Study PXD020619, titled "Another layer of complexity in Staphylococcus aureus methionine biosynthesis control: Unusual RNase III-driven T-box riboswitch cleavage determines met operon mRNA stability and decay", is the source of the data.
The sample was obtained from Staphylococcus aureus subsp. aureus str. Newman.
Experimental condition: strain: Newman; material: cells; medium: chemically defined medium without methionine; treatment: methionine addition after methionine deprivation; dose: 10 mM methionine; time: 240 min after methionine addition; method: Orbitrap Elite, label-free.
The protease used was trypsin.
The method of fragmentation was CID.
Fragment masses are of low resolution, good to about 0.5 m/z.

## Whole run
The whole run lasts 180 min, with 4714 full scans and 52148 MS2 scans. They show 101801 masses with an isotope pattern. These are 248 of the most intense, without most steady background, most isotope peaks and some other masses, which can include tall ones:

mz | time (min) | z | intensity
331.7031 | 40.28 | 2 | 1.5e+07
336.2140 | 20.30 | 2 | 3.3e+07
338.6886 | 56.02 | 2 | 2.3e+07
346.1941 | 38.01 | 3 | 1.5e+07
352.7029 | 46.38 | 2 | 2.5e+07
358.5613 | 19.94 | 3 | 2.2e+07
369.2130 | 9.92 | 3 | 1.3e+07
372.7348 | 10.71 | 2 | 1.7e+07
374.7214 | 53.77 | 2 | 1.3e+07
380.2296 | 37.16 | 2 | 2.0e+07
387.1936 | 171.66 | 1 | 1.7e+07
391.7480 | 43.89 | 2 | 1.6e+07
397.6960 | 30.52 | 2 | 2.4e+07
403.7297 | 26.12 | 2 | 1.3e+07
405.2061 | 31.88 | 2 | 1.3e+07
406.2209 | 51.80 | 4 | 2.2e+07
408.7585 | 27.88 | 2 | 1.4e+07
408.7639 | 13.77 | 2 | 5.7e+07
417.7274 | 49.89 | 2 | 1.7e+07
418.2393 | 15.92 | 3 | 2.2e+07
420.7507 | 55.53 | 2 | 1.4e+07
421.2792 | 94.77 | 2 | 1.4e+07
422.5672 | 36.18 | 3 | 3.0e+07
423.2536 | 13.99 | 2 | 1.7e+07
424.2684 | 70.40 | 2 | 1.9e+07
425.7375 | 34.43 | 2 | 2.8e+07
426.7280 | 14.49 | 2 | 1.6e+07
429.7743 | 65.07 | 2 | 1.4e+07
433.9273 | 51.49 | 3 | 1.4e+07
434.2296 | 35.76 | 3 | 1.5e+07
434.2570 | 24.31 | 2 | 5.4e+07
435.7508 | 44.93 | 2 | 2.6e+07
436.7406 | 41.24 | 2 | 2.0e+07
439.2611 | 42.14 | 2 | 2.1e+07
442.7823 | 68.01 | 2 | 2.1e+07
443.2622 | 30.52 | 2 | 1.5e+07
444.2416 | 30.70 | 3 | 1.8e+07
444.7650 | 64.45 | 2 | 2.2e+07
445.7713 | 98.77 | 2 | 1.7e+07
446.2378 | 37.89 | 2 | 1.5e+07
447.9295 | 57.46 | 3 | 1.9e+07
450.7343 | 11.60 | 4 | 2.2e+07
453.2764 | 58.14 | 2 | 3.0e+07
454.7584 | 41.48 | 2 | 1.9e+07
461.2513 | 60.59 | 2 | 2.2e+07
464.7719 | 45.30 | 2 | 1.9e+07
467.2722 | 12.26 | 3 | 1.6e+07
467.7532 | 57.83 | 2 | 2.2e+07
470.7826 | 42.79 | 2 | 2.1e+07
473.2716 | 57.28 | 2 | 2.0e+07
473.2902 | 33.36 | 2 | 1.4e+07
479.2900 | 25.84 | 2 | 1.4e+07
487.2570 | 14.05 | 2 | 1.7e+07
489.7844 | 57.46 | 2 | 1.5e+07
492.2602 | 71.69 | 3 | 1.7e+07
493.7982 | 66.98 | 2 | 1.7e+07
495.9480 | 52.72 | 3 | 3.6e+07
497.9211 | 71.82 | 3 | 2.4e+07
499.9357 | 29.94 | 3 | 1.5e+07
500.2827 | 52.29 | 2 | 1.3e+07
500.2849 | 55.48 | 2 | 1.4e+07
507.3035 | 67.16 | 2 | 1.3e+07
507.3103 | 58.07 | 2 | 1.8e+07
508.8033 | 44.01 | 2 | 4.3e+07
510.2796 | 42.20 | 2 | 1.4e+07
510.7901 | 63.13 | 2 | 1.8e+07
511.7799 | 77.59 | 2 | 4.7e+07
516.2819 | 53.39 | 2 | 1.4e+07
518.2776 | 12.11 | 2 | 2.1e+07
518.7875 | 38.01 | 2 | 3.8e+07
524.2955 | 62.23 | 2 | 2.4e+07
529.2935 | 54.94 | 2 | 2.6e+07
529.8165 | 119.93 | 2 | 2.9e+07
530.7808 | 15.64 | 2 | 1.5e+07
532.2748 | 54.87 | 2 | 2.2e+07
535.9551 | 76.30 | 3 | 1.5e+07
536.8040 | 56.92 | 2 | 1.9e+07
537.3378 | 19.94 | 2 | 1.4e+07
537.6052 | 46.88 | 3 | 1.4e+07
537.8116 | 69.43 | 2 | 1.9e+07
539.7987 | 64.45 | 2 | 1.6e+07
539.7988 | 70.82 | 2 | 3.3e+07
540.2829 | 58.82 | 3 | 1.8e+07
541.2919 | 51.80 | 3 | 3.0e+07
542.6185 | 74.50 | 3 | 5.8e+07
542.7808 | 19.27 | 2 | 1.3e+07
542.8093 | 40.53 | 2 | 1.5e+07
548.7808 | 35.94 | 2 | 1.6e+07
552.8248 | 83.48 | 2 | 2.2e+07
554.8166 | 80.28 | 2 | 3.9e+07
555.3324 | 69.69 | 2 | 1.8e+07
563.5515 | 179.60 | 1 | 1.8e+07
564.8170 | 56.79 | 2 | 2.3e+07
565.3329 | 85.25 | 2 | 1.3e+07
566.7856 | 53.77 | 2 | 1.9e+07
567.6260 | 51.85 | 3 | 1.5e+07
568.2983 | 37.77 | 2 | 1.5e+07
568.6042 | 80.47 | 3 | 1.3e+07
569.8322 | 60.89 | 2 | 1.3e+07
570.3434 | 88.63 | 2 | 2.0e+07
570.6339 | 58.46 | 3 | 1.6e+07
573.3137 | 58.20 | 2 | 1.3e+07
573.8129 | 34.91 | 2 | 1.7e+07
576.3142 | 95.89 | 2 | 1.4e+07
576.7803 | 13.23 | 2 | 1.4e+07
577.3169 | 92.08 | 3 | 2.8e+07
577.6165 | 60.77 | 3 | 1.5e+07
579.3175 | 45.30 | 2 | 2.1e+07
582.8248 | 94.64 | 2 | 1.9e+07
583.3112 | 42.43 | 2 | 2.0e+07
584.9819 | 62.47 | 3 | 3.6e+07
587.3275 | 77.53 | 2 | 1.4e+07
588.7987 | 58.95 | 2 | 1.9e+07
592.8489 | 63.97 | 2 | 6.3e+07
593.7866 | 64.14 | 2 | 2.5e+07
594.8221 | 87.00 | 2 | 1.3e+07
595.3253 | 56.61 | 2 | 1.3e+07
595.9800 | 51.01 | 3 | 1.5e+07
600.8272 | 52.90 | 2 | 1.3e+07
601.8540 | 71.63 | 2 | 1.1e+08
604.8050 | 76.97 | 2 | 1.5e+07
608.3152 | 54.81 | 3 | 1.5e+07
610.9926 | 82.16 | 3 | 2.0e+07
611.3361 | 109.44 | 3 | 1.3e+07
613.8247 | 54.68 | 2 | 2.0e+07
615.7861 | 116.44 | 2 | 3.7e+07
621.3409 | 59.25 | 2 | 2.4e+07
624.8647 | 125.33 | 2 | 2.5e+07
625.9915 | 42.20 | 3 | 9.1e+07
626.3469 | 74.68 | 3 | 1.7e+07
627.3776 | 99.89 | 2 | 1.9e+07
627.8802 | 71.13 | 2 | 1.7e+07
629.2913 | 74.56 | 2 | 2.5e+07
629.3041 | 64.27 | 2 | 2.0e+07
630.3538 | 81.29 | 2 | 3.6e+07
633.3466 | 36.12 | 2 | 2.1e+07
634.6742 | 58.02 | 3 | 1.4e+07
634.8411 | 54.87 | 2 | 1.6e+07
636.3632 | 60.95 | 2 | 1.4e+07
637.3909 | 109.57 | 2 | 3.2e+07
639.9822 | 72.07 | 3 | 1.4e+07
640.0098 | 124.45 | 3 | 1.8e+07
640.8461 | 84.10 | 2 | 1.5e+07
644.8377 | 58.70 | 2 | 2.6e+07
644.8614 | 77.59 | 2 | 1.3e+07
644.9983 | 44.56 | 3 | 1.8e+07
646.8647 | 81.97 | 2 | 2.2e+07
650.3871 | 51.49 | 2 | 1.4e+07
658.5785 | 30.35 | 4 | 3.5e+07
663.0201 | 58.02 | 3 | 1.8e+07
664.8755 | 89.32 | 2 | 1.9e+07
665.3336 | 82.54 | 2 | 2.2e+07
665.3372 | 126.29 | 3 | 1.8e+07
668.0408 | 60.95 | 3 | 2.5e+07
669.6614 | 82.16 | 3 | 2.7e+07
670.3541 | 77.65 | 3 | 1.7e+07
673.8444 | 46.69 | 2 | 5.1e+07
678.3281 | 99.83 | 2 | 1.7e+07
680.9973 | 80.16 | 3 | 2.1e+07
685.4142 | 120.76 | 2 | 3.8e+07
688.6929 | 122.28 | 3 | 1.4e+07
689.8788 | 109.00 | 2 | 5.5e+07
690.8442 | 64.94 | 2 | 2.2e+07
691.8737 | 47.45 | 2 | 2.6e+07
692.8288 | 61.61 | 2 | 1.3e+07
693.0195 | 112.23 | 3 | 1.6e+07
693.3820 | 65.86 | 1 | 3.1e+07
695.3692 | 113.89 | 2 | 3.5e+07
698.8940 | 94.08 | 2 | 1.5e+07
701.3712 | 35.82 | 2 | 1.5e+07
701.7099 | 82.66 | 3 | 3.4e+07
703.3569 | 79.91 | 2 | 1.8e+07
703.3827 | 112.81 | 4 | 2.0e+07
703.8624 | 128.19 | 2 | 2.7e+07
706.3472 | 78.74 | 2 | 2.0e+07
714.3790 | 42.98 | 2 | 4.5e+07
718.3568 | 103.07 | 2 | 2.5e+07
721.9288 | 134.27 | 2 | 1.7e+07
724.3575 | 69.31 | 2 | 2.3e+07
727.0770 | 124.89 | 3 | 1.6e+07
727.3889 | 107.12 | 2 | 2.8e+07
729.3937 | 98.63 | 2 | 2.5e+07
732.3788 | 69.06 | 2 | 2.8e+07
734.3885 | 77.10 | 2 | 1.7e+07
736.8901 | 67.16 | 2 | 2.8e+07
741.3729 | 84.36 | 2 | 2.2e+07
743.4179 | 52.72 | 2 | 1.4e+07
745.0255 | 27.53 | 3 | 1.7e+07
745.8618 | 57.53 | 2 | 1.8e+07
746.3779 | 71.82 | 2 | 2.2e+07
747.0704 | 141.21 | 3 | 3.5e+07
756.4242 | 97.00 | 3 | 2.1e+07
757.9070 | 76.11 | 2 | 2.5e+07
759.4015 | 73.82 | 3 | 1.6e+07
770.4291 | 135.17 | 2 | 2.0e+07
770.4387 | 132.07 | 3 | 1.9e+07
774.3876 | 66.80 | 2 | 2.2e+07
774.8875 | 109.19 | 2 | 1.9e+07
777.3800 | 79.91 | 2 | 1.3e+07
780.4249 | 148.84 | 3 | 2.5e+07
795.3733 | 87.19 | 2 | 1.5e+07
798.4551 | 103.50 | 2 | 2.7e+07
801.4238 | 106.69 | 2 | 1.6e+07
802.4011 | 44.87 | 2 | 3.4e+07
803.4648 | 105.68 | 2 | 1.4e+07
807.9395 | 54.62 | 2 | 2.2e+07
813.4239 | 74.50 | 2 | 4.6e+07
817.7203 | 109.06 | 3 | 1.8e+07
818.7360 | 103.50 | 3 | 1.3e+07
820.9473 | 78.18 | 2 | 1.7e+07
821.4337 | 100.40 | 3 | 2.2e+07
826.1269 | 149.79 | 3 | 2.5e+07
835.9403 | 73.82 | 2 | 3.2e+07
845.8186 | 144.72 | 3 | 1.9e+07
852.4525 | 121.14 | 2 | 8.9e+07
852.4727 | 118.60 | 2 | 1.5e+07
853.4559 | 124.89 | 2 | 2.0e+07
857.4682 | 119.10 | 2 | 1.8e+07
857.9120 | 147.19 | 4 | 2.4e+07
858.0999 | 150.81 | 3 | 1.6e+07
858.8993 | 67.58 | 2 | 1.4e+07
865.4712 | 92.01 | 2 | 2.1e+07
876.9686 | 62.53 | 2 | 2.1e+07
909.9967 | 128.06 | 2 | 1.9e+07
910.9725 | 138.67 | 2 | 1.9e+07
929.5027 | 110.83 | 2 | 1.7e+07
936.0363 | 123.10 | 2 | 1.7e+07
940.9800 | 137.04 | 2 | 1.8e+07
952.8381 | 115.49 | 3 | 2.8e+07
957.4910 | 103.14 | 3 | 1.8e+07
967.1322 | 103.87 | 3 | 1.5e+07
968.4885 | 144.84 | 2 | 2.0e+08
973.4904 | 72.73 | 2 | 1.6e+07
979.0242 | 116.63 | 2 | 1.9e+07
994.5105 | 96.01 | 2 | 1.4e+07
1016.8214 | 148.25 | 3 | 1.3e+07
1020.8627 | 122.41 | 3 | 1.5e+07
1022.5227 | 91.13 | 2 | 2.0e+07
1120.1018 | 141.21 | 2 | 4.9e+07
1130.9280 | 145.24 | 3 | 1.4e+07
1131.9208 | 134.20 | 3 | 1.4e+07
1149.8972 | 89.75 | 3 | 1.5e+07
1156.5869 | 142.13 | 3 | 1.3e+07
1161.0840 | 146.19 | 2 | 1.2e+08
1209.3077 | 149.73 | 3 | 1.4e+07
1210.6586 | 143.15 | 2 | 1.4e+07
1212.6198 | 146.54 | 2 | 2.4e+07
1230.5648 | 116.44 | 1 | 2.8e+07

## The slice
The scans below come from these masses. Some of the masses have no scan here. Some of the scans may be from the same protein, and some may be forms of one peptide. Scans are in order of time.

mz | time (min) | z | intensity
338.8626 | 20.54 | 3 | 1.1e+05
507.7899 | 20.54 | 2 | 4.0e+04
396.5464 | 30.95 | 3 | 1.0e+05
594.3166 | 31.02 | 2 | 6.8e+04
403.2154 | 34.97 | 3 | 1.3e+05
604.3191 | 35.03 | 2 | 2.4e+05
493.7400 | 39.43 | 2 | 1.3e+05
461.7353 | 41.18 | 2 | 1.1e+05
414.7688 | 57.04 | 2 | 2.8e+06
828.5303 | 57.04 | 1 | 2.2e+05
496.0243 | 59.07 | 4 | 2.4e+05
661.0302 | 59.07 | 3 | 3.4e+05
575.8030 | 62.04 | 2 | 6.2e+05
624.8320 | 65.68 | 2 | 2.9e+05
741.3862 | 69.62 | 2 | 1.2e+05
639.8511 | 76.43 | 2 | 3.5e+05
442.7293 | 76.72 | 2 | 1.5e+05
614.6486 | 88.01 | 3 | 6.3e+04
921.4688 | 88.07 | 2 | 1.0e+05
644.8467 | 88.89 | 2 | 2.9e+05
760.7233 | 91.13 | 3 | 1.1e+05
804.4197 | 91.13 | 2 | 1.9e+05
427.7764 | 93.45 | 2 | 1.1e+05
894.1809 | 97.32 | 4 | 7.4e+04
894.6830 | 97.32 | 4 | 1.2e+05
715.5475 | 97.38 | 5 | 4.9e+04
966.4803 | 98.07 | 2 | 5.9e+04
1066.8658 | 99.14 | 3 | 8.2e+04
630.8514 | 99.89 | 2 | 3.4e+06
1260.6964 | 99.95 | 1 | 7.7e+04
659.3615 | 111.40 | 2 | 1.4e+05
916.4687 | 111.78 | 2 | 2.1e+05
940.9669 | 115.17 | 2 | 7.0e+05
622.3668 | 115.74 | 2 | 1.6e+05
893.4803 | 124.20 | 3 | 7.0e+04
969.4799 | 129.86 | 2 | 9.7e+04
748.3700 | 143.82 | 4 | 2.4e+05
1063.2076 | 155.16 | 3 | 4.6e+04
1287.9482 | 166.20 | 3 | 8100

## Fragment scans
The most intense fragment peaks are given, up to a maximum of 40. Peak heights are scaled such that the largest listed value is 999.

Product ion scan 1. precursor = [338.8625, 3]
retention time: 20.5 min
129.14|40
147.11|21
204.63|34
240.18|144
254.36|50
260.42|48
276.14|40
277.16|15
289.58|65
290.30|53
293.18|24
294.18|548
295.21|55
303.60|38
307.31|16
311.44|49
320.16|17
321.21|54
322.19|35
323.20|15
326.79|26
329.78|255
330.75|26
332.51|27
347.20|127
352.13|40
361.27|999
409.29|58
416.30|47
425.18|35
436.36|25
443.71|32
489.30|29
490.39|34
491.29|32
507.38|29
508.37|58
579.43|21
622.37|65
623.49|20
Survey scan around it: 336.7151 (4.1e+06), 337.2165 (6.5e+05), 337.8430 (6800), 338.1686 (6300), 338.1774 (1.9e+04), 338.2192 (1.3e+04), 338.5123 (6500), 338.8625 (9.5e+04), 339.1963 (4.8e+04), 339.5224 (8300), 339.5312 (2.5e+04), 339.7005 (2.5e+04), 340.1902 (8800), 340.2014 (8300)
Identified fragments: 147.11 = y1 | 294.18 = y2 | 409.29 = y3 | 508.37 = y4 | 579.43 = y5 | 347.20 = y6^2 | 436.36 = b4 | 507.38 = b5 | 361.27 = b7^2
Interpretation: HKGIAVDFK
Probability correct: 99%

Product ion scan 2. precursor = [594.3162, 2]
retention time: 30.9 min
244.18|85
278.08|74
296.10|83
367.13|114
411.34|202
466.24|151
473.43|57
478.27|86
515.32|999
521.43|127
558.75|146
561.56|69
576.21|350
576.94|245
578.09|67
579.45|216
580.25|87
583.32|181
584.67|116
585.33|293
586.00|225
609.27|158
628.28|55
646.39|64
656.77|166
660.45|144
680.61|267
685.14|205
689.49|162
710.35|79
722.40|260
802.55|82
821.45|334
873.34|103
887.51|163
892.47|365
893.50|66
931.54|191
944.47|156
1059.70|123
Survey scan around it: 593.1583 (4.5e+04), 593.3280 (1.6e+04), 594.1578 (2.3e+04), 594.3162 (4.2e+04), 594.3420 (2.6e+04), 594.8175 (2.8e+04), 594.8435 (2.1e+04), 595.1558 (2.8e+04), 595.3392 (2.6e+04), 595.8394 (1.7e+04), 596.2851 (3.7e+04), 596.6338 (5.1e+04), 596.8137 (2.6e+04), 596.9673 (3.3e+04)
Identified fragments: 244.18 = y2 | 478.27 = y4 | 609.27 = y5 | 722.40 = y6 | 821.45 = y7 | 411.34 = y7^2 | 892.47 = y8 | 515.32 = y9^2 | 558.75 = y10^2 | 296.10 = b3 | 367.13 = b4 | 466.24 = b5 | 579.45 = b6 | 710.35 = b7 | 873.34 = b8 | 944.47 = b9 | 521.43 = b10^2 | 278.08 = b3-H2O | 585.33 = precursor-H2O^2 | 580.25 = b6 M+1 | 893.50 = y8 M+1
Interpretation: ASHAVLMYAPK
Probability correct: 99%

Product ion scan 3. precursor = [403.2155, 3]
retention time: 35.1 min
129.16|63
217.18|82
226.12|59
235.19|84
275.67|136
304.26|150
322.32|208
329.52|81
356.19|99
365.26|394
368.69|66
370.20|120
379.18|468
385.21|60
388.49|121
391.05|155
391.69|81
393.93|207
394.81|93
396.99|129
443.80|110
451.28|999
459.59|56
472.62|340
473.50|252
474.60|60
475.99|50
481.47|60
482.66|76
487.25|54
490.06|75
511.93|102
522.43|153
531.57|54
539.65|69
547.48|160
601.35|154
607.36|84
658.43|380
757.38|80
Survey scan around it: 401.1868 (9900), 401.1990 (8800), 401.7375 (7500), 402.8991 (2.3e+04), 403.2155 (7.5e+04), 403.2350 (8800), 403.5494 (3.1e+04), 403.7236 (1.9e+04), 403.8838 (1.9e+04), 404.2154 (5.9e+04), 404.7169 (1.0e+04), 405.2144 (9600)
Identified fragments: 322.32 = y2 | 451.28 = y3 | 226.12 = y3^2 | 275.67 = y4^2 | 607.36 = y5 | 368.69 = y6^2 | 601.35 = b5 | 658.43 = b6 | 757.38 = b7 | 379.18 = b7^2 | 443.80 = b8^2 | 304.26 = y5^2 or y2-H2O
Interpretation: KITEEGVEFR
Probability correct: 99%

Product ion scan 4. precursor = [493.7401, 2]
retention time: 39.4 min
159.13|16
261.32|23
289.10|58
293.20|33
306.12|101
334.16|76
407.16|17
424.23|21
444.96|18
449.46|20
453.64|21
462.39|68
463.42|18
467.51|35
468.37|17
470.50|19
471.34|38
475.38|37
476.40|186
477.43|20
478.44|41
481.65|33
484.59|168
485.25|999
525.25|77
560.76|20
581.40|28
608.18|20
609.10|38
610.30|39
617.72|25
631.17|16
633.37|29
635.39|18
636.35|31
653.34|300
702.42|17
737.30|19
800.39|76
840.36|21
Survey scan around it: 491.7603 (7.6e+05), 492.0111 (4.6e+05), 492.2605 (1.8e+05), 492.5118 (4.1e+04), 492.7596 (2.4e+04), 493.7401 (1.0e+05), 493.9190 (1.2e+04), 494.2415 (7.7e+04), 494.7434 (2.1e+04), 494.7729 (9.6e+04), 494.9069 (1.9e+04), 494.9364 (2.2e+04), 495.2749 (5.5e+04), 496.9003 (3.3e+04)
Identified fragments: 424.23 = y3 | 525.25 = y4 | 653.34 = y5 | 800.39 = y6 | 334.16 = b2 | 840.36 = b6 | 636.35 = y5-NH3 | 306.12 = a2 | 484.59 = precursor-H2O^2
Interpretation: WFQTYNK
Probability correct: 99%

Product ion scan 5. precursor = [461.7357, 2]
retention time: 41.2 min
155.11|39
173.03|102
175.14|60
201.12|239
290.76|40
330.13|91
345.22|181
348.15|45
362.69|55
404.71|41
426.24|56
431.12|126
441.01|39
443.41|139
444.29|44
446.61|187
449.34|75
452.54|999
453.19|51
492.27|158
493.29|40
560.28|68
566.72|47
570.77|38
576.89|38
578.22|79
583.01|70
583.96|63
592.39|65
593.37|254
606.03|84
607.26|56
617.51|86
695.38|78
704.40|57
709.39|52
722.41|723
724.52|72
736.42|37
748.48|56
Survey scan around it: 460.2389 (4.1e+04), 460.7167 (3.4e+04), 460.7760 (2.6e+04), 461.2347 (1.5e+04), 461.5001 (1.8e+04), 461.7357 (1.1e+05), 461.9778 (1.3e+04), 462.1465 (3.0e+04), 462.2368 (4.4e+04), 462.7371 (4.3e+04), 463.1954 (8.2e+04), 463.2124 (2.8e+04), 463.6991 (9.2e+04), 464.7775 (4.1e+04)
Identified fragments: 175.14 = y1 | 345.22 = y3 | 492.27 = y4 | 593.37 = y5 | 722.41 = y6 | 426.24 = y7^2 | 201.12 = b2 | 330.13 = b3 | 431.12 = b4 | 578.22 = b5 | 748.48 = b7 | 704.40 = y6-H2O | 560.28 = b5-H2O | 173.03 = a2 | 452.54 = precursor-H2O^2 | 493.29 = y4 M+1
Interpretation: AEETFGIR
Probability correct: 99%

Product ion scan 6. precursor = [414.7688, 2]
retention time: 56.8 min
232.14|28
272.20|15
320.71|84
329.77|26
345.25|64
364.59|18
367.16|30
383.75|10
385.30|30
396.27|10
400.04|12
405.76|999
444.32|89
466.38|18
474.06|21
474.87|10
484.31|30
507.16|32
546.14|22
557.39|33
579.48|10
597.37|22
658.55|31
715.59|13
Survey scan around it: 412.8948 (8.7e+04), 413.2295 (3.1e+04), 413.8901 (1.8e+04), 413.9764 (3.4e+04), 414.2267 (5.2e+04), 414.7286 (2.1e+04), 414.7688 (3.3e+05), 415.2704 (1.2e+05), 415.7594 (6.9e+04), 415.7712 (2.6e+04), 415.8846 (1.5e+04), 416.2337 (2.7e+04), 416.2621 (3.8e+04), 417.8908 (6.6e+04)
Identified fragments: 232.14 = y2 | 345.25 = y3 | 444.32 = y4 | 557.39 = y5 | 658.55 = y6 | 329.77 = y6^2 | 272.20 = b3 | 385.30 = b4 | 484.31 = b5 | 597.37 = b6 | 320.71 = y6-H2O^2 | 367.16 = b4-H2O | 405.76 = precursor-H2O^2
Interpretation: LGTLVLGR
Probability correct: 99%

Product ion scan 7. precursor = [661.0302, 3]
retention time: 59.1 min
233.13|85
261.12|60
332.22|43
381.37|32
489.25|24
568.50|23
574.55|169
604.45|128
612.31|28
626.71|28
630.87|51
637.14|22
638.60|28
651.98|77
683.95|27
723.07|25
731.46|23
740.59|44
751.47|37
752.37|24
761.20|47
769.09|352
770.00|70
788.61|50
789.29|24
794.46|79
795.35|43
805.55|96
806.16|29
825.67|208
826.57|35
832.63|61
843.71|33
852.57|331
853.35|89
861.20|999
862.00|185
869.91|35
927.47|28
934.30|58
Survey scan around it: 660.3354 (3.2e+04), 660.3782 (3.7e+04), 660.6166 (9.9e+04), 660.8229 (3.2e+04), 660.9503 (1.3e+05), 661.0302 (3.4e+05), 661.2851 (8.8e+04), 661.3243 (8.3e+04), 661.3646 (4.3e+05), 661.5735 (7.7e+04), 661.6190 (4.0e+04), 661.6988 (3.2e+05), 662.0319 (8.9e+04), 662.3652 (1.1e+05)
Identified fragments: 381.37 = y3 | 683.95 = y12^2 | 740.59 = y13^2 | 769.09 = y14^2 | 825.67 = y15^2 | 861.20 = y16^2 | 574.55 = y16^3 | 261.12 = b2 | 332.22 = b3 | 233.13 = a2
Interpretation: FIALGLDVKEDEAAKHPK
Probability correct: 90%

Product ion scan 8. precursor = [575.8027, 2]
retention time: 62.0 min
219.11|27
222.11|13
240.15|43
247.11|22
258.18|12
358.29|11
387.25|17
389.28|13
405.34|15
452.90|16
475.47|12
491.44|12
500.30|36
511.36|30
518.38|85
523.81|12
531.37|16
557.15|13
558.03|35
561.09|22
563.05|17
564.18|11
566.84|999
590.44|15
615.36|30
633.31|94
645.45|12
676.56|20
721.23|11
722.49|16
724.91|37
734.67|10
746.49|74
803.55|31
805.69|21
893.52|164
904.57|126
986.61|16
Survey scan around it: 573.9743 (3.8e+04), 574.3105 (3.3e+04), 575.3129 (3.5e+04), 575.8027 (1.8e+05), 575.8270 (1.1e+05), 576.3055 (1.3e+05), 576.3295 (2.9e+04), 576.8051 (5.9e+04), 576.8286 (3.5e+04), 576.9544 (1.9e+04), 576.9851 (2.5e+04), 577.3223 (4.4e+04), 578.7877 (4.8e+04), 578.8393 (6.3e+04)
Identified fragments: 389.28 = y3 | 746.49 = y6 | 893.52 = y7 | 511.36 = y8^2 | 240.15 = b2-H2O | 518.38 = y4 or b4 | 633.31 = y5 or b5 | 566.84 = precursor-H2O^2
Interpretation: EKFLDELEK
Probability correct: 99%

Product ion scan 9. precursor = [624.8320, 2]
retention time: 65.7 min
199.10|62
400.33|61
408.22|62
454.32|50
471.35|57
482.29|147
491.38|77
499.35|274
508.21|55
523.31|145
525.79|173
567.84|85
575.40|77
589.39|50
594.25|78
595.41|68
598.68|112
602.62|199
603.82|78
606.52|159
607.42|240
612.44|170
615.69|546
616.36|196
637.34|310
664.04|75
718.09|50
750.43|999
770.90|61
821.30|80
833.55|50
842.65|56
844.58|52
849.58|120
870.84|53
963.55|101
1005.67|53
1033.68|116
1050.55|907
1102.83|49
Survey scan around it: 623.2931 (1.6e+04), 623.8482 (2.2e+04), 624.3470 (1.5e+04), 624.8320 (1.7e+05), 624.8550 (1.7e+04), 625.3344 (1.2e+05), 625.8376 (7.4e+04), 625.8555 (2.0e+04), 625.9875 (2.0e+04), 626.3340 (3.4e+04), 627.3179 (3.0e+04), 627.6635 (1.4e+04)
Identified fragments: 408.22 = y3 | 523.31 = y4 | 637.34 = y5 | 750.43 = y6 | 849.58 = y7 | 963.55 = y8 | 1050.55 = y9 | 525.79 = y9^2 | 575.40 = y10^2 | 199.10 = b2 | 400.33 = b4 | 499.35 = b5 | 612.44 = b6 | 471.35 = a5 | 482.29 = b5-NH3 or y8^2 | 615.69 = precursor-H2O^2
Interpretation: VVSNVLNDFNK
Probability correct: 99%

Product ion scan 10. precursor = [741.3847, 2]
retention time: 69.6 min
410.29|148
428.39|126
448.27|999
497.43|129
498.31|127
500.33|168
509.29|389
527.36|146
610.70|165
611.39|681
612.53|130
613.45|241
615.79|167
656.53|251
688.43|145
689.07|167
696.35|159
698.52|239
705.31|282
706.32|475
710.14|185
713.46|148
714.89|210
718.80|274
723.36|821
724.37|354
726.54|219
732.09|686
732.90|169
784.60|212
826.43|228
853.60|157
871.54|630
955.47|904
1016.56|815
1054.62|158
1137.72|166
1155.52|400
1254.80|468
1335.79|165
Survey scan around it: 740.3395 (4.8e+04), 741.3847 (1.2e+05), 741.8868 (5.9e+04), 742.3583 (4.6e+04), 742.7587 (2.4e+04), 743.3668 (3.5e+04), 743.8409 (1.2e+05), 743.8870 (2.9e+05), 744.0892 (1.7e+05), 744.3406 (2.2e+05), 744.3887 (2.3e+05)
Identified fragments: 448.27 = y4 | 611.39 = y5 | 698.52 = y6 | 826.43 = y7 | 955.47 = y8 | 1054.62 = y9 | 1155.52 = y10 | 1254.80 = y11 | 428.39 = b4 | 527.36 = b5 | 656.53 = b6 | 784.60 = b7 | 871.54 = b8 | 1335.79 = b12 | 1137.72 = y10-H2O | 410.29 = b4-H2O | 509.29 = b5-H2O | 853.60 = b8-H2O | 1016.56 = b9-H2O | 732.09 = precursor-H2O^2 | 612.53 = y5 M+1
Interpretation: (+57.02)-AVVTVEQSYPGFK
Probability correct: 70%

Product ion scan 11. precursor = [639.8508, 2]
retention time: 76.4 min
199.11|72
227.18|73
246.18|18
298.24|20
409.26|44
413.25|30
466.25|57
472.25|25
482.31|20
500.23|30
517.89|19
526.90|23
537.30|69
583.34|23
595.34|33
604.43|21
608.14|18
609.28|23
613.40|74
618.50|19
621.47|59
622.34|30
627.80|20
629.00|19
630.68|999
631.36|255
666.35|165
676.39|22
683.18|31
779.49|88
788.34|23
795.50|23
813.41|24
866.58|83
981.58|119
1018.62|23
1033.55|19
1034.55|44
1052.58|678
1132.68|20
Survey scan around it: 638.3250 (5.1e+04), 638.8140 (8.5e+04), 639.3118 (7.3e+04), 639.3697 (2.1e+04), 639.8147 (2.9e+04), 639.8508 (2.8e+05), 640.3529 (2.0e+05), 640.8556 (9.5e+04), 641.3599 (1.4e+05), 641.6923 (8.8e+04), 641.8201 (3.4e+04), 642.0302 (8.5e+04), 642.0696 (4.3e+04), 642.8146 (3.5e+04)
Identified fragments: 246.18 = y2 | 409.26 = y3 | 466.25 = y4 | 537.30 = y5 | 666.35 = y6 | 779.49 = y7 | 866.58 = y8 | 981.58 = y9 | 1052.58 = y10 | 526.90 = y10^2 | 583.34 = y11^2 | 227.18 = b2 | 298.24 = b3 | 413.25 = b4 | 500.23 = b5 | 613.40 = b6 | 813.41 = b8 | 1033.55 = b10 | 1132.68 = b11 | 1034.55 = y10-H2O | 482.31 = b5-H2O | 595.34 = b6-H2O | 795.50 = b8-H2O | 199.11 = a2 | 472.25 = a5 | 630.68 = precursor-H2O^2
Interpretation: LIADSIEAGYVK
Probability correct: 50%
Not ruled out: IIADSIEAGYVK (50%)

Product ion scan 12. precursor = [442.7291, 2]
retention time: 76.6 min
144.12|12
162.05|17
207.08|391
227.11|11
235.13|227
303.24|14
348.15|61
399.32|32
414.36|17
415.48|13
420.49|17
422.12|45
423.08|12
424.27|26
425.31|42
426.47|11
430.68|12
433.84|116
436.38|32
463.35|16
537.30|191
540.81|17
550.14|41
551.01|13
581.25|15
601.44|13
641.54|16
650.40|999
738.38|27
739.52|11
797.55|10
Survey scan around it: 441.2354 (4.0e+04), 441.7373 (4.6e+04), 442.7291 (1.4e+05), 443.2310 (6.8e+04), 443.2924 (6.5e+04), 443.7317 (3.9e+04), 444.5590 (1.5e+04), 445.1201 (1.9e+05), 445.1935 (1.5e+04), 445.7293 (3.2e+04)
Identified fragments: 422.12 = y3 | 537.30 = y4 | 650.40 = y5 | 399.32 = y6^2 | 235.13 = b2 | 348.15 = b3 | 738.38 = b6 | 207.08 = a2 | 433.84 = precursor-H2O^2 | 423.08 = y3 M+1 | 739.52 = b6 M+1
Interpretation: SFLDFQK
Probability correct: 99%

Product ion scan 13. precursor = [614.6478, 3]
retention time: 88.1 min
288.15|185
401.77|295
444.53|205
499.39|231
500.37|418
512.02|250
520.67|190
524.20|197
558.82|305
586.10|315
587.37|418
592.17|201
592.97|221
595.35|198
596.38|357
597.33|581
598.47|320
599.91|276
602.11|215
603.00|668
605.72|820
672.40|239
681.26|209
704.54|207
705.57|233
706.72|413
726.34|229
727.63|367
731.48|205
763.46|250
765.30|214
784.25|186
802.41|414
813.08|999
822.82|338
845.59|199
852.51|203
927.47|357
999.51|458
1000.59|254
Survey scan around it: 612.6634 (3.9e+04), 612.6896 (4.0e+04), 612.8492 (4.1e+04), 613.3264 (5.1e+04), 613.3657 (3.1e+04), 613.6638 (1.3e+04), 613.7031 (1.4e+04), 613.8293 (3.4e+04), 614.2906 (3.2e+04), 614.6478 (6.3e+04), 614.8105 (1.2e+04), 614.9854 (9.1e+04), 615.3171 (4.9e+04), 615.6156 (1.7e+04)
Identified fragments: 726.34 = y6 | 927.47 = y8 | 520.67 = y9^2 | 672.40 = y12^2 | 499.39 = b5 | 802.41 = b8 | 401.77 = b8^2 | 558.82 = b11^2 | 595.35 = y5-H2O | 731.48 = b7 or b14-H2O^2 | 784.25 = b15^2 or b8-H2O
Interpretation: DKAAITMAINSLSYSEK
Probability correct: 99%

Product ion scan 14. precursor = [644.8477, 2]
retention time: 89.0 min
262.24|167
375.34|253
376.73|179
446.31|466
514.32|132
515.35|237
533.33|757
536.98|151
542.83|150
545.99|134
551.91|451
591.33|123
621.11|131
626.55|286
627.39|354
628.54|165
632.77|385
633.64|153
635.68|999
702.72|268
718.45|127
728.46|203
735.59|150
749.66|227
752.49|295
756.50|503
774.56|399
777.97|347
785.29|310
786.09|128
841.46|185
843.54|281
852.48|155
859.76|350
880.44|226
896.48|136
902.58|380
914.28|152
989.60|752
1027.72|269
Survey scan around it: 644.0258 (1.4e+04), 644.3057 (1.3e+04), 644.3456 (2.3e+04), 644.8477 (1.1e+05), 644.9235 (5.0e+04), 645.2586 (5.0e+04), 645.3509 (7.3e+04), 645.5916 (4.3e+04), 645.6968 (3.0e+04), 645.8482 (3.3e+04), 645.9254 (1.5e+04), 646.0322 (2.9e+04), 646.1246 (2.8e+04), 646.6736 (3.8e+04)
Identified fragments: 262.24 = y2 | 375.34 = y3 | 446.31 = y4 | 533.33 = y5 | 774.56 = y7 | 902.58 = y8 | 989.60 = y9 | 551.91 = y10^2 | 515.35 = b5 | 756.50 = b7 | 843.54 = b8 | 1027.72 = b10 | 896.48 = b9-H2O | 728.46 = a7 | 635.68 = precursor-H2O^2
Interpretation: DALSQQLSALSR
Probability correct: 99%

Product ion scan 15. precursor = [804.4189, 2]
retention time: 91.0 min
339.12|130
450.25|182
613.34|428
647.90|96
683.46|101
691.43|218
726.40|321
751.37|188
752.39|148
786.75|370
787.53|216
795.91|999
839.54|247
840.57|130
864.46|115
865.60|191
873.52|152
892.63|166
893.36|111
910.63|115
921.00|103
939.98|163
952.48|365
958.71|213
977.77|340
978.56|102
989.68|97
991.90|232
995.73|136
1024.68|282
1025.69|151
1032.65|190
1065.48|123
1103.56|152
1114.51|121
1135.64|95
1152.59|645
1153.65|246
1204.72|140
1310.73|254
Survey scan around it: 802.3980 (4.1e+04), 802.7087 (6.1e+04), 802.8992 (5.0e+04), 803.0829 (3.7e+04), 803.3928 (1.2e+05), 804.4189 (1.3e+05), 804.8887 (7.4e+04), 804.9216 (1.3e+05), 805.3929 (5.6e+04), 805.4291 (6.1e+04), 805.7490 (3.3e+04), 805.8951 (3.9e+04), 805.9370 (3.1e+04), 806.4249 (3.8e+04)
Identified fragments: 450.25 = y4 | 613.34 = y5 | 726.40 = y6 | 839.54 = y7 | 910.63 = y8 | 1024.68 = y9 | 1152.59 = y10 | 683.46 = y12^2 | 995.73 = b9 | 1135.64 = y10-NH3 | 339.12 = b3-H2O | 751.37 = b7-H2O | 864.46 = b8-H2O | 795.91 = precursor-H2O^2 | 840.57 = y7 M+1 | 1025.69 = y9 M+1 | 1153.65 = y10 M+1
Interpretation: ELNVQNALLYTDSK
Probability correct: 99%

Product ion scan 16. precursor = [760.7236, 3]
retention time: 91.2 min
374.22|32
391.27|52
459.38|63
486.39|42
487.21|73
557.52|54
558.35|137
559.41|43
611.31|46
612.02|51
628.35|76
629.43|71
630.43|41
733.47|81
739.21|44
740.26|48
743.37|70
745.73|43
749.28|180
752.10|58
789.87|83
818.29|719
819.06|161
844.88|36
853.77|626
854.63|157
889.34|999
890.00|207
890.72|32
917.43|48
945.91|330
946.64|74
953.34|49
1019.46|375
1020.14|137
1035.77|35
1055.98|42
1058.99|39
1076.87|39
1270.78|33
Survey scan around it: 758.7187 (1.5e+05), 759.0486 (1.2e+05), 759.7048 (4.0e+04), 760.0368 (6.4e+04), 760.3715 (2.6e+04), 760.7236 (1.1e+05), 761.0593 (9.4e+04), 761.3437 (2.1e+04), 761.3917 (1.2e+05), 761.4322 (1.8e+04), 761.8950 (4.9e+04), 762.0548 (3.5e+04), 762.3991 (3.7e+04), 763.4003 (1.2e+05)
Identified fragments: 1035.77 = y9 | 611.31 = y11^2 | 789.87 = y14^2 | 818.29 = y15^2 | 853.77 = y16^2 | 889.34 = y17^2 | 945.91 = y18^2 | 1019.46 = y19^2 | 1076.87 = y20^2 | 391.27 = b3 | 946.64 = y8-H2O | 374.22 = b3-NH3 | 487.21 = b4-NH3 | 558.35 = b5-NH3 | 628.35 = b6-H2O
Interpretation: QDFIAAGLNEGEANKYEAIVK
Probability correct: 99%

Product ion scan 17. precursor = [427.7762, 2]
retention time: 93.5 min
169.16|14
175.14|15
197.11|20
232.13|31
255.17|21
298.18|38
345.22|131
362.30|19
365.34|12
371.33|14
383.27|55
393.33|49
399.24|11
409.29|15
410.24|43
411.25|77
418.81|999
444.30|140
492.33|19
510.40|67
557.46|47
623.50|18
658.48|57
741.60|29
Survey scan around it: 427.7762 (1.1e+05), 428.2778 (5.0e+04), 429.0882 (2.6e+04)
Identified fragments: none
Interpretation: no reliable match

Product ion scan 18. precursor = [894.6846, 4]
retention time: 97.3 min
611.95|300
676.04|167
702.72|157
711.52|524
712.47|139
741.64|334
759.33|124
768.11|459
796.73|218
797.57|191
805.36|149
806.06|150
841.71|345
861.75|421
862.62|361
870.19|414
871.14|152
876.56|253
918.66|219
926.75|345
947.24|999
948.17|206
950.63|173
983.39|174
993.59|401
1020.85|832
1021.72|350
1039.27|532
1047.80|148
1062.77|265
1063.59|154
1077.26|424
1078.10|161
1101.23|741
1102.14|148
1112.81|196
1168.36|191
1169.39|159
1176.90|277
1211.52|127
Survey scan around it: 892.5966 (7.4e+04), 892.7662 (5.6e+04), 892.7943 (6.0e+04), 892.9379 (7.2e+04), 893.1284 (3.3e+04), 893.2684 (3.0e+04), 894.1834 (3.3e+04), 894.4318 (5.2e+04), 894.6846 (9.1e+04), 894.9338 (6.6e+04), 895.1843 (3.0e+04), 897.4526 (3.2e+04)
Identified fragments: 741.64 = y13^2 | 805.36 = y14^2 | 861.75 = y15^2 | 918.66 = y16^2 | 947.24 = y17^2 | 1020.85 = y18^2 | 1077.26 = y19^2 | 1112.81 = y20^2 | 1176.90 = y21^2 | 1062.77 = y28^3 | 1101.23 = y29^3 | 611.95 = b10^2 | 676.04 = b11^2 | 711.52 = b12^2 | 768.11 = b13^2 | 841.71 = b14^2 | 870.19 = b15^2 | 926.75 = b16^2 | 983.39 = b17^2
Interpretation: C(+57.02)LDAHQRPEDQALFGIIQGGEYEDLREQSAK selected as M+2
Probability correct: 95%

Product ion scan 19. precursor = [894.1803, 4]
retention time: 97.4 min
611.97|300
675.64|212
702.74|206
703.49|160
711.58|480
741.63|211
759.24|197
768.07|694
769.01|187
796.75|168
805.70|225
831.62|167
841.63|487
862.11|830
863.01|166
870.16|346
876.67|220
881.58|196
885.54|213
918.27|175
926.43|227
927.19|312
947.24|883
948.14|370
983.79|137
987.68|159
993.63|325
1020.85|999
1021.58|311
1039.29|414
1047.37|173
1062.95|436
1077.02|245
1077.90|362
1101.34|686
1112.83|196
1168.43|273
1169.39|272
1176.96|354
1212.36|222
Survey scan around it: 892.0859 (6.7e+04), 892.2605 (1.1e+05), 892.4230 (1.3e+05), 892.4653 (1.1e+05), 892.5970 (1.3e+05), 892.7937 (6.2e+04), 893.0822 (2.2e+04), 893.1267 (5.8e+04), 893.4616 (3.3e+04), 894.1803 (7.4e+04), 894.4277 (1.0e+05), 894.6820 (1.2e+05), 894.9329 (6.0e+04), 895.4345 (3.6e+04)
Identified fragments: 831.62 = y7 | 741.63 = y13^2 | 805.70 = y14^2 | 862.11 = y15^2 | 947.24 = y17^2 | 1020.85 = y18^2 | 1077.02 = y19^2 | 1112.83 = y20^2 | 1176.96 = y21^2 | 881.58 = b7 | 611.97 = b10^2 | 711.58 = b12^2 | 768.07 = b13^2 | 841.63 = b14^2 | 870.16 = b15^2 | 926.43 = b16^2 | 1047.37 = b18^2 | 918.27 = y16^2 or b16-NH3^2 | 1168.43 = b21^2 or y21-NH3^2
Interpretation: C(+57.02)LDAHQRPEDQALFGIIQGGEYEDLREQSAK
Probability correct: 99%

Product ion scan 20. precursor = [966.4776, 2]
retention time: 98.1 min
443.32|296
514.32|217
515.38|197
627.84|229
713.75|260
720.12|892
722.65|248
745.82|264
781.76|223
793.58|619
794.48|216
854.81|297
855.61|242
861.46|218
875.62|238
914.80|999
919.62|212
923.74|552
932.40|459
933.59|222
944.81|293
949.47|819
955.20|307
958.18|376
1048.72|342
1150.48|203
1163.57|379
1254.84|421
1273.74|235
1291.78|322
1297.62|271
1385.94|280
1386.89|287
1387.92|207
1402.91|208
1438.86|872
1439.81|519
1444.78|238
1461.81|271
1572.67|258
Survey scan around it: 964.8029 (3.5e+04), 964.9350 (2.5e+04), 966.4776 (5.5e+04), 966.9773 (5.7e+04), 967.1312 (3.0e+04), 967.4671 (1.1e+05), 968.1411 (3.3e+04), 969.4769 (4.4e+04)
Identified fragments: none
Interpretation: no reliable match

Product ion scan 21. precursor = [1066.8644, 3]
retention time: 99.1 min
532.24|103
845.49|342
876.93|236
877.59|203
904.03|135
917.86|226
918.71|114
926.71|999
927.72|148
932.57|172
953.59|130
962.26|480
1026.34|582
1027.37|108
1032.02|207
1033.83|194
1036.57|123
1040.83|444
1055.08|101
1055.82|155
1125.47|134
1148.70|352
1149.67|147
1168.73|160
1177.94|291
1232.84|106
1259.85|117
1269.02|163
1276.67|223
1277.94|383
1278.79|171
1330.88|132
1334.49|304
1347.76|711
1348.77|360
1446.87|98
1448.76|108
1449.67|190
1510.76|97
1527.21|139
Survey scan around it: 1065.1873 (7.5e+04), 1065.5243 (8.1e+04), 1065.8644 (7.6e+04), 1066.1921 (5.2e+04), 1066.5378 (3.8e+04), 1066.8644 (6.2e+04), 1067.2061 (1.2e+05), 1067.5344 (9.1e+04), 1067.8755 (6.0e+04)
Identified fragments: 532.24 = y5 | 845.49 = y8 | 932.57 = y9 | 1276.67 = y12 | 1347.76 = y13 | 1446.87 = y14 | 1330.88 = y24^2 | 1232.84 = b11 | 1510.76 = b13 | 876.93 = b15^2 | 926.71 = b16^2 | 962.26 = b17^2 | 1026.34 = b18^2 | 1177.94 = b21^2 | 1277.94 = b23^2 | 1334.49 = b24^2 | 1448.76 = b26^2 | 1168.73 = b21-H2O^2 | 1148.70 = y11 or y21^2 | 1348.77 = y13 M+1
Interpretation: KPLAEHINLTDYDNQVAQDTSSLINDGVK
Probability correct: 99%

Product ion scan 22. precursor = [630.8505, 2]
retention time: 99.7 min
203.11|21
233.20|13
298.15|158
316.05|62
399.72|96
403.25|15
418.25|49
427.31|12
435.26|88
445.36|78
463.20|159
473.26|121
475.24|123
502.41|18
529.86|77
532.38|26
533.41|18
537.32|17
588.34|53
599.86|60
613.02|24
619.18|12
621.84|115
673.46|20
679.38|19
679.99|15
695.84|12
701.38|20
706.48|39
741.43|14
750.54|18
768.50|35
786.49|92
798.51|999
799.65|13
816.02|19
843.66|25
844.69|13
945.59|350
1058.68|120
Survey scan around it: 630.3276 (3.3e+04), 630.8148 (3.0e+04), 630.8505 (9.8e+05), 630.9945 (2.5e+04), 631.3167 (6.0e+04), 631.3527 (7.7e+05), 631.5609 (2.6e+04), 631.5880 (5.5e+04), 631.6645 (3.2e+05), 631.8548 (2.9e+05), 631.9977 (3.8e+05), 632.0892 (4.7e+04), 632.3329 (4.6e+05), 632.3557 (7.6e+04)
Identified fragments: 418.25 = y4 | 475.24 = y5 | 588.34 = y6 | 798.51 = y8 | 399.72 = y8^2 | 945.59 = y9 | 473.26 = y9^2 | 1058.68 = y10 | 529.86 = y10^2 | 203.11 = b2 | 463.20 = b4 | 673.46 = b6 | 786.49 = b7 | 843.66 = b8 | 298.15 = b3-H2O | 445.36 = b4-H2O | 768.50 = b7-H2O | 435.26 = a4 | 532.38 = a5 | 621.84 = precursor-H2O^2 | 799.65 = y8 M+1 | 844.69 = b8 M+1
Interpretation: TTIFPILGGGER
Probability correct: 99%

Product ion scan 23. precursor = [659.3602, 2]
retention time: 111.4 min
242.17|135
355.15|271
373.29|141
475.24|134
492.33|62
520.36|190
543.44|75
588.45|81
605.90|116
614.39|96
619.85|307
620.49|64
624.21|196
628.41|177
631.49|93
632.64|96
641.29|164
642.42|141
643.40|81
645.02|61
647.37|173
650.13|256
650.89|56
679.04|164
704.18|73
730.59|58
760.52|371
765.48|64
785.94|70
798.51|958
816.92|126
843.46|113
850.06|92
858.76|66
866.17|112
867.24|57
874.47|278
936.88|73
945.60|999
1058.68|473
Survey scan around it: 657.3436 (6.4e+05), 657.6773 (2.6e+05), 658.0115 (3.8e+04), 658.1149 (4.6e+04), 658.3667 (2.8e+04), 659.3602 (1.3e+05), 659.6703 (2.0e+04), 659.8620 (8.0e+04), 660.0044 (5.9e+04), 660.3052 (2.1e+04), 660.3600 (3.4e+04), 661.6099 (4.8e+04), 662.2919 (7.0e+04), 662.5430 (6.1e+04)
Identified fragments: 475.24 = y5 | 588.45 = y6 | 798.51 = y8 | 945.60 = y9 | 1058.68 = y10 | 373.29 = b3 | 520.36 = b4 | 730.59 = b6 | 843.46 = b7 | 242.17 = b2-H2O | 355.15 = b3-H2O | 492.33 = a4
Interpretation: (+57.02)-TTIFPILGGGER
Probability correct: 35%

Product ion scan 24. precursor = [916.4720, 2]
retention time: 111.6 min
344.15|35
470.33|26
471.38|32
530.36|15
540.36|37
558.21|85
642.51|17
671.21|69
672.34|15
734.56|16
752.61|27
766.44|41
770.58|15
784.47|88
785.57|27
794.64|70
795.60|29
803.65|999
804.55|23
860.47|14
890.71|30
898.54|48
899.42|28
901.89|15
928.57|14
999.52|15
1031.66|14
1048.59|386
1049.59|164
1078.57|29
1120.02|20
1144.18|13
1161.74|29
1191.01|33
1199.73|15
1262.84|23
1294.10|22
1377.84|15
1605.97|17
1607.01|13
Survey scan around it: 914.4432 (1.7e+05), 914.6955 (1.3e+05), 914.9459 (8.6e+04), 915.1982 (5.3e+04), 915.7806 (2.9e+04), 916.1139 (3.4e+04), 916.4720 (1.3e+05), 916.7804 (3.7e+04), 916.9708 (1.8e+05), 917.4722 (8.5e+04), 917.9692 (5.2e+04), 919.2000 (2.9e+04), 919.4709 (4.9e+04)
Identified fragments: 1048.59 = y9 | 1161.74 = y10 | 1262.84 = y11 | 803.65 = y14^2 | 671.21 = b6 | 784.47 = b7 | 794.64 = y14-H2O^2 | 766.44 = b7-H2O | 672.34 = b6 M+1 | 785.57 = b7 M+1 | 1049.59 = y9 M+1
Interpretation: LIPMDTIPDNLNSFNK
Probability correct: 90%

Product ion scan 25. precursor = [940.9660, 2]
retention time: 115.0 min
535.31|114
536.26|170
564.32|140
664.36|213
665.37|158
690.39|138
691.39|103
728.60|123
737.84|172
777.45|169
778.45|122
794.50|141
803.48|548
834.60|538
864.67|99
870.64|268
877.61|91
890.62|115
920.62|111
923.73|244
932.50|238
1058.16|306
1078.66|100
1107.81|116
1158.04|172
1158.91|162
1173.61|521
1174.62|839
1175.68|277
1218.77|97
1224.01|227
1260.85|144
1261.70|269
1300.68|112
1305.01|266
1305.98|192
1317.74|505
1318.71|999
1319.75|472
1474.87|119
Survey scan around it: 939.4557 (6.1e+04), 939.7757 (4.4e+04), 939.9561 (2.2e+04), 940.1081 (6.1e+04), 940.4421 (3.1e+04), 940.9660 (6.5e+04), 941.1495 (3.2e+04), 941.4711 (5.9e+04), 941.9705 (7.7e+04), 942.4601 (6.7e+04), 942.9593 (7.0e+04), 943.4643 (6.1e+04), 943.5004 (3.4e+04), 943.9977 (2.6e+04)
Identified fragments: 535.31 = y4 | 664.36 = y5 | 777.45 = y6 | 890.62 = y7 | 1173.61 = y10 | 1317.74 = y12 | 564.32 = b5 | 920.62 = b9 | 1300.68 = y12-NH3 | 728.60 = y14-H2O^2 | 690.39 = b7-H2O | 536.26 = a5 | 1318.71 = a13
Interpretation: YLMGVGSPDALIEC(+57.02)SIR
Probability correct: 99%

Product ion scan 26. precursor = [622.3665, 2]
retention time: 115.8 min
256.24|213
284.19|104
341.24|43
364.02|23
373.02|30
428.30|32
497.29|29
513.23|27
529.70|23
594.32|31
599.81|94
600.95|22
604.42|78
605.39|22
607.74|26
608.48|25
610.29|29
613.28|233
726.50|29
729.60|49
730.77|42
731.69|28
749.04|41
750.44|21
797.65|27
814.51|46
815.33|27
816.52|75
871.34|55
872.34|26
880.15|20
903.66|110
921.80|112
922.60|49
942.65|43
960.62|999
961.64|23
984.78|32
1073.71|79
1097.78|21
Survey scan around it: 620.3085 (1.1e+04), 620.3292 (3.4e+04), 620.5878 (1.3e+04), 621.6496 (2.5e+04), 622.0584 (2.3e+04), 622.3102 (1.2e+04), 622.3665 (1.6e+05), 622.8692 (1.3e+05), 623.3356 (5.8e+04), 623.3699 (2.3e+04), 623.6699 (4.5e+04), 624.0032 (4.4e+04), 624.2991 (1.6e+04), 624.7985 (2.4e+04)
Identified fragments: 729.60 = y6 | 816.52 = y7 | 903.66 = y8 | 960.62 = y9 | 1073.71 = y10 | 284.19 = b2 | 341.24 = b3 | 428.30 = b4 | 871.34 = b8 | 1097.78 = b10 | 942.65 = y9-H2O | 497.29 = b5-H2O | 610.29 = b6-H2O | 256.24 = a2 | 613.28 = precursor-H2O^2 | 872.34 = b8 M+1 | 961.64 = y9 M+1
Interpretation: (+57.02)-ILGSSLNELLK
Probability correct: 85%

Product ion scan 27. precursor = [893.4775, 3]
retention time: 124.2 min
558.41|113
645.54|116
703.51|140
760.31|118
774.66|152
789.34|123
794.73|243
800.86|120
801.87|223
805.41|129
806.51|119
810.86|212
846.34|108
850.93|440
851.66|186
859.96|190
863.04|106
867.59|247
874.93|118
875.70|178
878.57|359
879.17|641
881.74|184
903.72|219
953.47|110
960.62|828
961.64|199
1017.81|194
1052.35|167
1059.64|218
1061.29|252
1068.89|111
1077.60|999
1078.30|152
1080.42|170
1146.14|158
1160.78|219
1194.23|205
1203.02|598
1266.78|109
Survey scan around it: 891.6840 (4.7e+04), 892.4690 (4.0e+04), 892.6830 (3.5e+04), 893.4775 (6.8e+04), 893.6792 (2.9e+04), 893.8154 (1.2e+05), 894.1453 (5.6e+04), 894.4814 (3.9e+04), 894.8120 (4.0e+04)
Identified fragments: 558.41 = y6 | 645.54 = y7 | 774.66 = y8 | 903.72 = y9 | 960.62 = y10 | 1059.64 = y11 | 1160.78 = y12 | 850.93 = y24^3 | 703.51 = b12^2 | 810.86 = b14^2 | 859.96 = b15^2 | 953.47 = b17^2 | 1017.81 = b18^2 | 1061.29 = b19^2 | 1146.14 = b21^2 | 1203.02 = b22^2 | 1052.35 = b19-H2O^2 | 961.64 = y10 M+1
Interpretation: EQQIPHGQIQFVITVGEESGLIGAK
Probability correct: 90%

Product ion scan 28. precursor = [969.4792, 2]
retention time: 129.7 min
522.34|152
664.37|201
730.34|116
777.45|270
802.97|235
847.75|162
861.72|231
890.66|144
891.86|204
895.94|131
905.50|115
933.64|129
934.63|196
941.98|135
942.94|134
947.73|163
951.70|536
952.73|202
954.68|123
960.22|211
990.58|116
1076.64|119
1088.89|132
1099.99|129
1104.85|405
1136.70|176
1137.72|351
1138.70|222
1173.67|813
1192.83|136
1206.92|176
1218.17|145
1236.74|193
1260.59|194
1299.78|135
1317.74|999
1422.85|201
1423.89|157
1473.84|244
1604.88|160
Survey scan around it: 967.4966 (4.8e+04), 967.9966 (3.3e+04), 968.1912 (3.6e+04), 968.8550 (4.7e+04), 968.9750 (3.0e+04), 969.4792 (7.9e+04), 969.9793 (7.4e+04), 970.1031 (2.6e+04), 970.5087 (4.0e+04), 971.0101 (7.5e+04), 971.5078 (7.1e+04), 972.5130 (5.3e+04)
Relative to scan 25, the neutral mass is about 57.03 Da heavier. The peaks in common include scan 25's y5, y6, y7, y10 and y12.
Identified fragments: 664.37 = y5 | 777.45 = y6 | 890.66 = y7 | 1076.64 = y9 | 1173.67 = y10 | 1260.59 = y11 | 1317.74 = y12 | 1473.84 = y14 | 1604.88 = y15 | 802.97 = y15^2 | 522.34 = b4 | 1299.78 = y12-H2O
Interpretation: (+57.02)-YLMGVGSPDALIEC(+57.02)SIR
Probability correct: 60%

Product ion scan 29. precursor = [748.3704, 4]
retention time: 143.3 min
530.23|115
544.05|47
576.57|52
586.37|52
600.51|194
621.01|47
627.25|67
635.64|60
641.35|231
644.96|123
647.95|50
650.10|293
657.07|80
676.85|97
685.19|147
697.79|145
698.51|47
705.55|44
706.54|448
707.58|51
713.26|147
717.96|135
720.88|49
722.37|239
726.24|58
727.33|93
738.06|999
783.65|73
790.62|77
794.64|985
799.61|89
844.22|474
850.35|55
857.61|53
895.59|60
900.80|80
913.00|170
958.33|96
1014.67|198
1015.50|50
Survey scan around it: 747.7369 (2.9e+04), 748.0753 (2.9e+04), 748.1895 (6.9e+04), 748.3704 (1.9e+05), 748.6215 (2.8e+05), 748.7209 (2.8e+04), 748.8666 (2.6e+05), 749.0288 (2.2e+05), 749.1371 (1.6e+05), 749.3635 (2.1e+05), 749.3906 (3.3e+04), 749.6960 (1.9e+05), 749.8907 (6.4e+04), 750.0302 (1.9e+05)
Identified fragments: 530.23 = y4
Interpretation: (+57.02)-VHDDFNENDLVLGEYAATVIGMEILR
Probability correct: 10%
Not ruled out: VHDDFNENDLVLGE(+57.02)YAATVIGMEILR (10%); VHDDFNENDLVLGEYAATVIGM(+57.02)EILR (5%)

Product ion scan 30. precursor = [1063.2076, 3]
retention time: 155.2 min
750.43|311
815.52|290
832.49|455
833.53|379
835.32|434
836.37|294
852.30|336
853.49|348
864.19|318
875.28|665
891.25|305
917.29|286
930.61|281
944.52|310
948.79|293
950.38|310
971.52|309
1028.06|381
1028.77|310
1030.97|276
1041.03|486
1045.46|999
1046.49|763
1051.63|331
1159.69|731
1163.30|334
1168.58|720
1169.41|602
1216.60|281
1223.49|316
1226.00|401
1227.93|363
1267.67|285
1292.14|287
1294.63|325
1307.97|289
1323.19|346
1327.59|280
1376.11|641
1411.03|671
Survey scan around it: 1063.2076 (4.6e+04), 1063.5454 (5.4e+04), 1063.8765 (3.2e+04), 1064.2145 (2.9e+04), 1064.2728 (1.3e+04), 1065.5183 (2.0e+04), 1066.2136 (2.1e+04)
Identified fragments: 832.49 = y8 | 875.28 = y16^2 | 948.79 = y17^2 | 1168.58 = y21^2 | 852.30 = b7 | 1227.93 = b21^2 | 1216.60 = y22-NH3^2 or y22-H2O^2
Interpretation: FSNYLLNPINDFPELFTDTLVNSISANK selected as M+1
Probability correct: 30%
Not ruled out: FSNYLLNPINDFPELFTDTLVN(+0.98)SISANK (5%); FSNYLLNPIN(+0.98)DFPELFTDTLVNSISANK (5%); FSNYLLN(+0.98)PINDFPELFTDTLVNSISANK (5%)

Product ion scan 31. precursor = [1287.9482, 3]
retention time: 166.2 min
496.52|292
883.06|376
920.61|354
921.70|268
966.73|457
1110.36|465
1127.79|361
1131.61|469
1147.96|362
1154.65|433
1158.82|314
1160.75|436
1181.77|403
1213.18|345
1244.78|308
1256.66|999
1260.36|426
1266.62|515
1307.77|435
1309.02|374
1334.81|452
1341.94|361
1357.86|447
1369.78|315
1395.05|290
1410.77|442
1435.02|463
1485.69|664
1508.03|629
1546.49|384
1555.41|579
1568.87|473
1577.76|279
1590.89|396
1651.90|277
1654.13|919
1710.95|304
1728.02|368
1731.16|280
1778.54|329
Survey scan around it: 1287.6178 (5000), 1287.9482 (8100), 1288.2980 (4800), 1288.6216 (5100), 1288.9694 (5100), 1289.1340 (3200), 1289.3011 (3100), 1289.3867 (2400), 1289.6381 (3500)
Identified fragments: none
Interpretation: unassigned

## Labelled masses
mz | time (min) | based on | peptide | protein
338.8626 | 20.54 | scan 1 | HKGIAVDFK | codY
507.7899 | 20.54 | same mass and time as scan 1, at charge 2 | HKGIAVDFK | codY
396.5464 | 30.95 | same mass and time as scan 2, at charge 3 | ASHAVLMYAPK | dsbA
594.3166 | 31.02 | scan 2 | ASHAVLMYAPK | dsbA
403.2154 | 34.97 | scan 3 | KITEEGVEFR | tgt
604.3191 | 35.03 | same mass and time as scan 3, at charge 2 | KITEEGVEFR | tgt
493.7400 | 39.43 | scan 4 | WFQTYNK | esaA
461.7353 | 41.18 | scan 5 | AEETFGIR | tgt
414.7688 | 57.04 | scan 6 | LGTLVLGR | codY
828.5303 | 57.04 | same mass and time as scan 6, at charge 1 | LGTLVLGR | codY
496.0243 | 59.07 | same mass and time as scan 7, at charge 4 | FIALGLDVKEDEAAKHPK | Peptidase M20/M25/M40 family protein (A0A0H3K8A2)
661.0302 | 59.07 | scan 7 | FIALGLDVKEDEAAKHPK | Peptidase M20/M25/M40 family protein (A0A0H3K8A2)
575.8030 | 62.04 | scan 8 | EKFLDELEK | codY
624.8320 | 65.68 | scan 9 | VVSNVLNDFNK | esaA
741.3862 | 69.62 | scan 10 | (+57.02)-AVVTVEQSYPGFK (uncertain) | Peptidase M20/M25/M40 family protein (A0A0H3K8A2), if the peptide is right
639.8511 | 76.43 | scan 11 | LIADSIEAGYVK (I or L uncertain) | Uncharacterized protein (A0A0H3KGG1)
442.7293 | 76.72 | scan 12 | SFLDFQK | dsbA
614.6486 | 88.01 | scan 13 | DKAAITMAINSLSYSEK | codY
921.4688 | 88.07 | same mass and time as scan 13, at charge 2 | DKAAITMAINSLSYSEK | codY
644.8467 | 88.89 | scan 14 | DALSQQLSALSR | esaA
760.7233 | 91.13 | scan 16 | QDFIAAGLNEGEANKYEAIVK | esaA
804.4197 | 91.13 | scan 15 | ELNVQNALLYTDSK | Uncharacterized protein (A0A0H3KGG1)
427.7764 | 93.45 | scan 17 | unknown | -
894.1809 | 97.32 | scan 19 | C(+57.02)LDAHQRPEDQALFGIIQGGEYEDLREQSAK | tgt
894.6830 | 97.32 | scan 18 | C(+57.02)LDAHQRPEDQALFGIIQGGEYEDLREQSAK selected as M+2 | tgt
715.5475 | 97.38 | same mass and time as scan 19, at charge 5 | C(+57.02)LDAHQRPEDQALFGIIQGGEYEDLREQSAK | tgt
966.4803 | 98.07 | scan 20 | unknown | -
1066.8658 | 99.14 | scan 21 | KPLAEHINLTDYDNQVAQDTSSLINDGVK | esaA
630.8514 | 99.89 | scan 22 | TTIFPILGGGER | codY
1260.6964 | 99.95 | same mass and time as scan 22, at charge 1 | TTIFPILGGGER | codY
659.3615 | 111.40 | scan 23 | (+57.02)-TTIFPILGGGER (only a guess) | codY, if the peptide is right
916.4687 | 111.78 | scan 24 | LIPMDTIPDNLNSFNK | Uncharacterized protein (A0A0H3K8U3)
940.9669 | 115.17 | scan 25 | YLMGVGSPDALIEC(+57.02)SIR | tgt
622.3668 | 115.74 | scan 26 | (+57.02)-ILGSSLNELLK | codY
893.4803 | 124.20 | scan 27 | EQQIPHGQIQFVITVGEESGLIGAK | Peptidase M20/M25/M40 family protein (A0A0H3K8A2)
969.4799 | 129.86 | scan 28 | (+57.02)-YLMGVGSPDALIEC(+57.02)SIR (uncertain) | tgt, if the peptide is right
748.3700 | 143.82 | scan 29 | (+57.02)-VHDDFNENDLVLGEYAATVIGMEILR (only a guess) | codY, if the peptide is right
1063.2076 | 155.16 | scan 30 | FSNYLLNPINDFPELFTDTLVNSISANK selected as M+1 (only a guess) | esaA, if the peptide is right
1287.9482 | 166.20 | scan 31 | unknown | -

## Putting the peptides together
- Scans 1, 6, 8, 13, 22 and 26: 6 peptides of Global transcriptional regulator CodY (codY, A6QGF5). These scans cover residues 17-25, 48-58, 111-130, 168-184 and 247-255 of its 257 residues. Scans 23 and 29 may belong here too.
- Scans 2 and 12: 2 peptides of Protein-disulfide isomerase (dsbA, A0A0H3KAA7). These scans cover residues 88-105 of its 199 residues.
- Scans 3, 5, 18, 19 and 25: 4 peptides of Queuine tRNA-ribosyltransferase (tgt, A6QHI1). These scans cover residues 108-117, 174-204, 246-262 and 325-332 of its 379 residues. Scan 28 may belong here too.
- Scans 4, 9, 14, 16 and 21: 5 peptides of Type VII secretion system accessory factor EsaA (esaA, P0C049). These scans cover residues 148-158, 225-231, 402-422, 435-463 and 578-589 of its 1009 residues. Scan 30 may belong here too.
- Scans 7 and 27: 2 peptides of Peptidase M20/M25/M40 family protein (NWMN_1418, A0A0H3K8A2). These scans cover residues 35-52 and 127-151 of its 377 residues. Scan 10 may belong here too.
- Scans 11 and 15: 2 peptides of Uncharacterized protein (NWMN_1343, A0A0H3KGG1). These scans cover residues 58-83 of its 133 residues.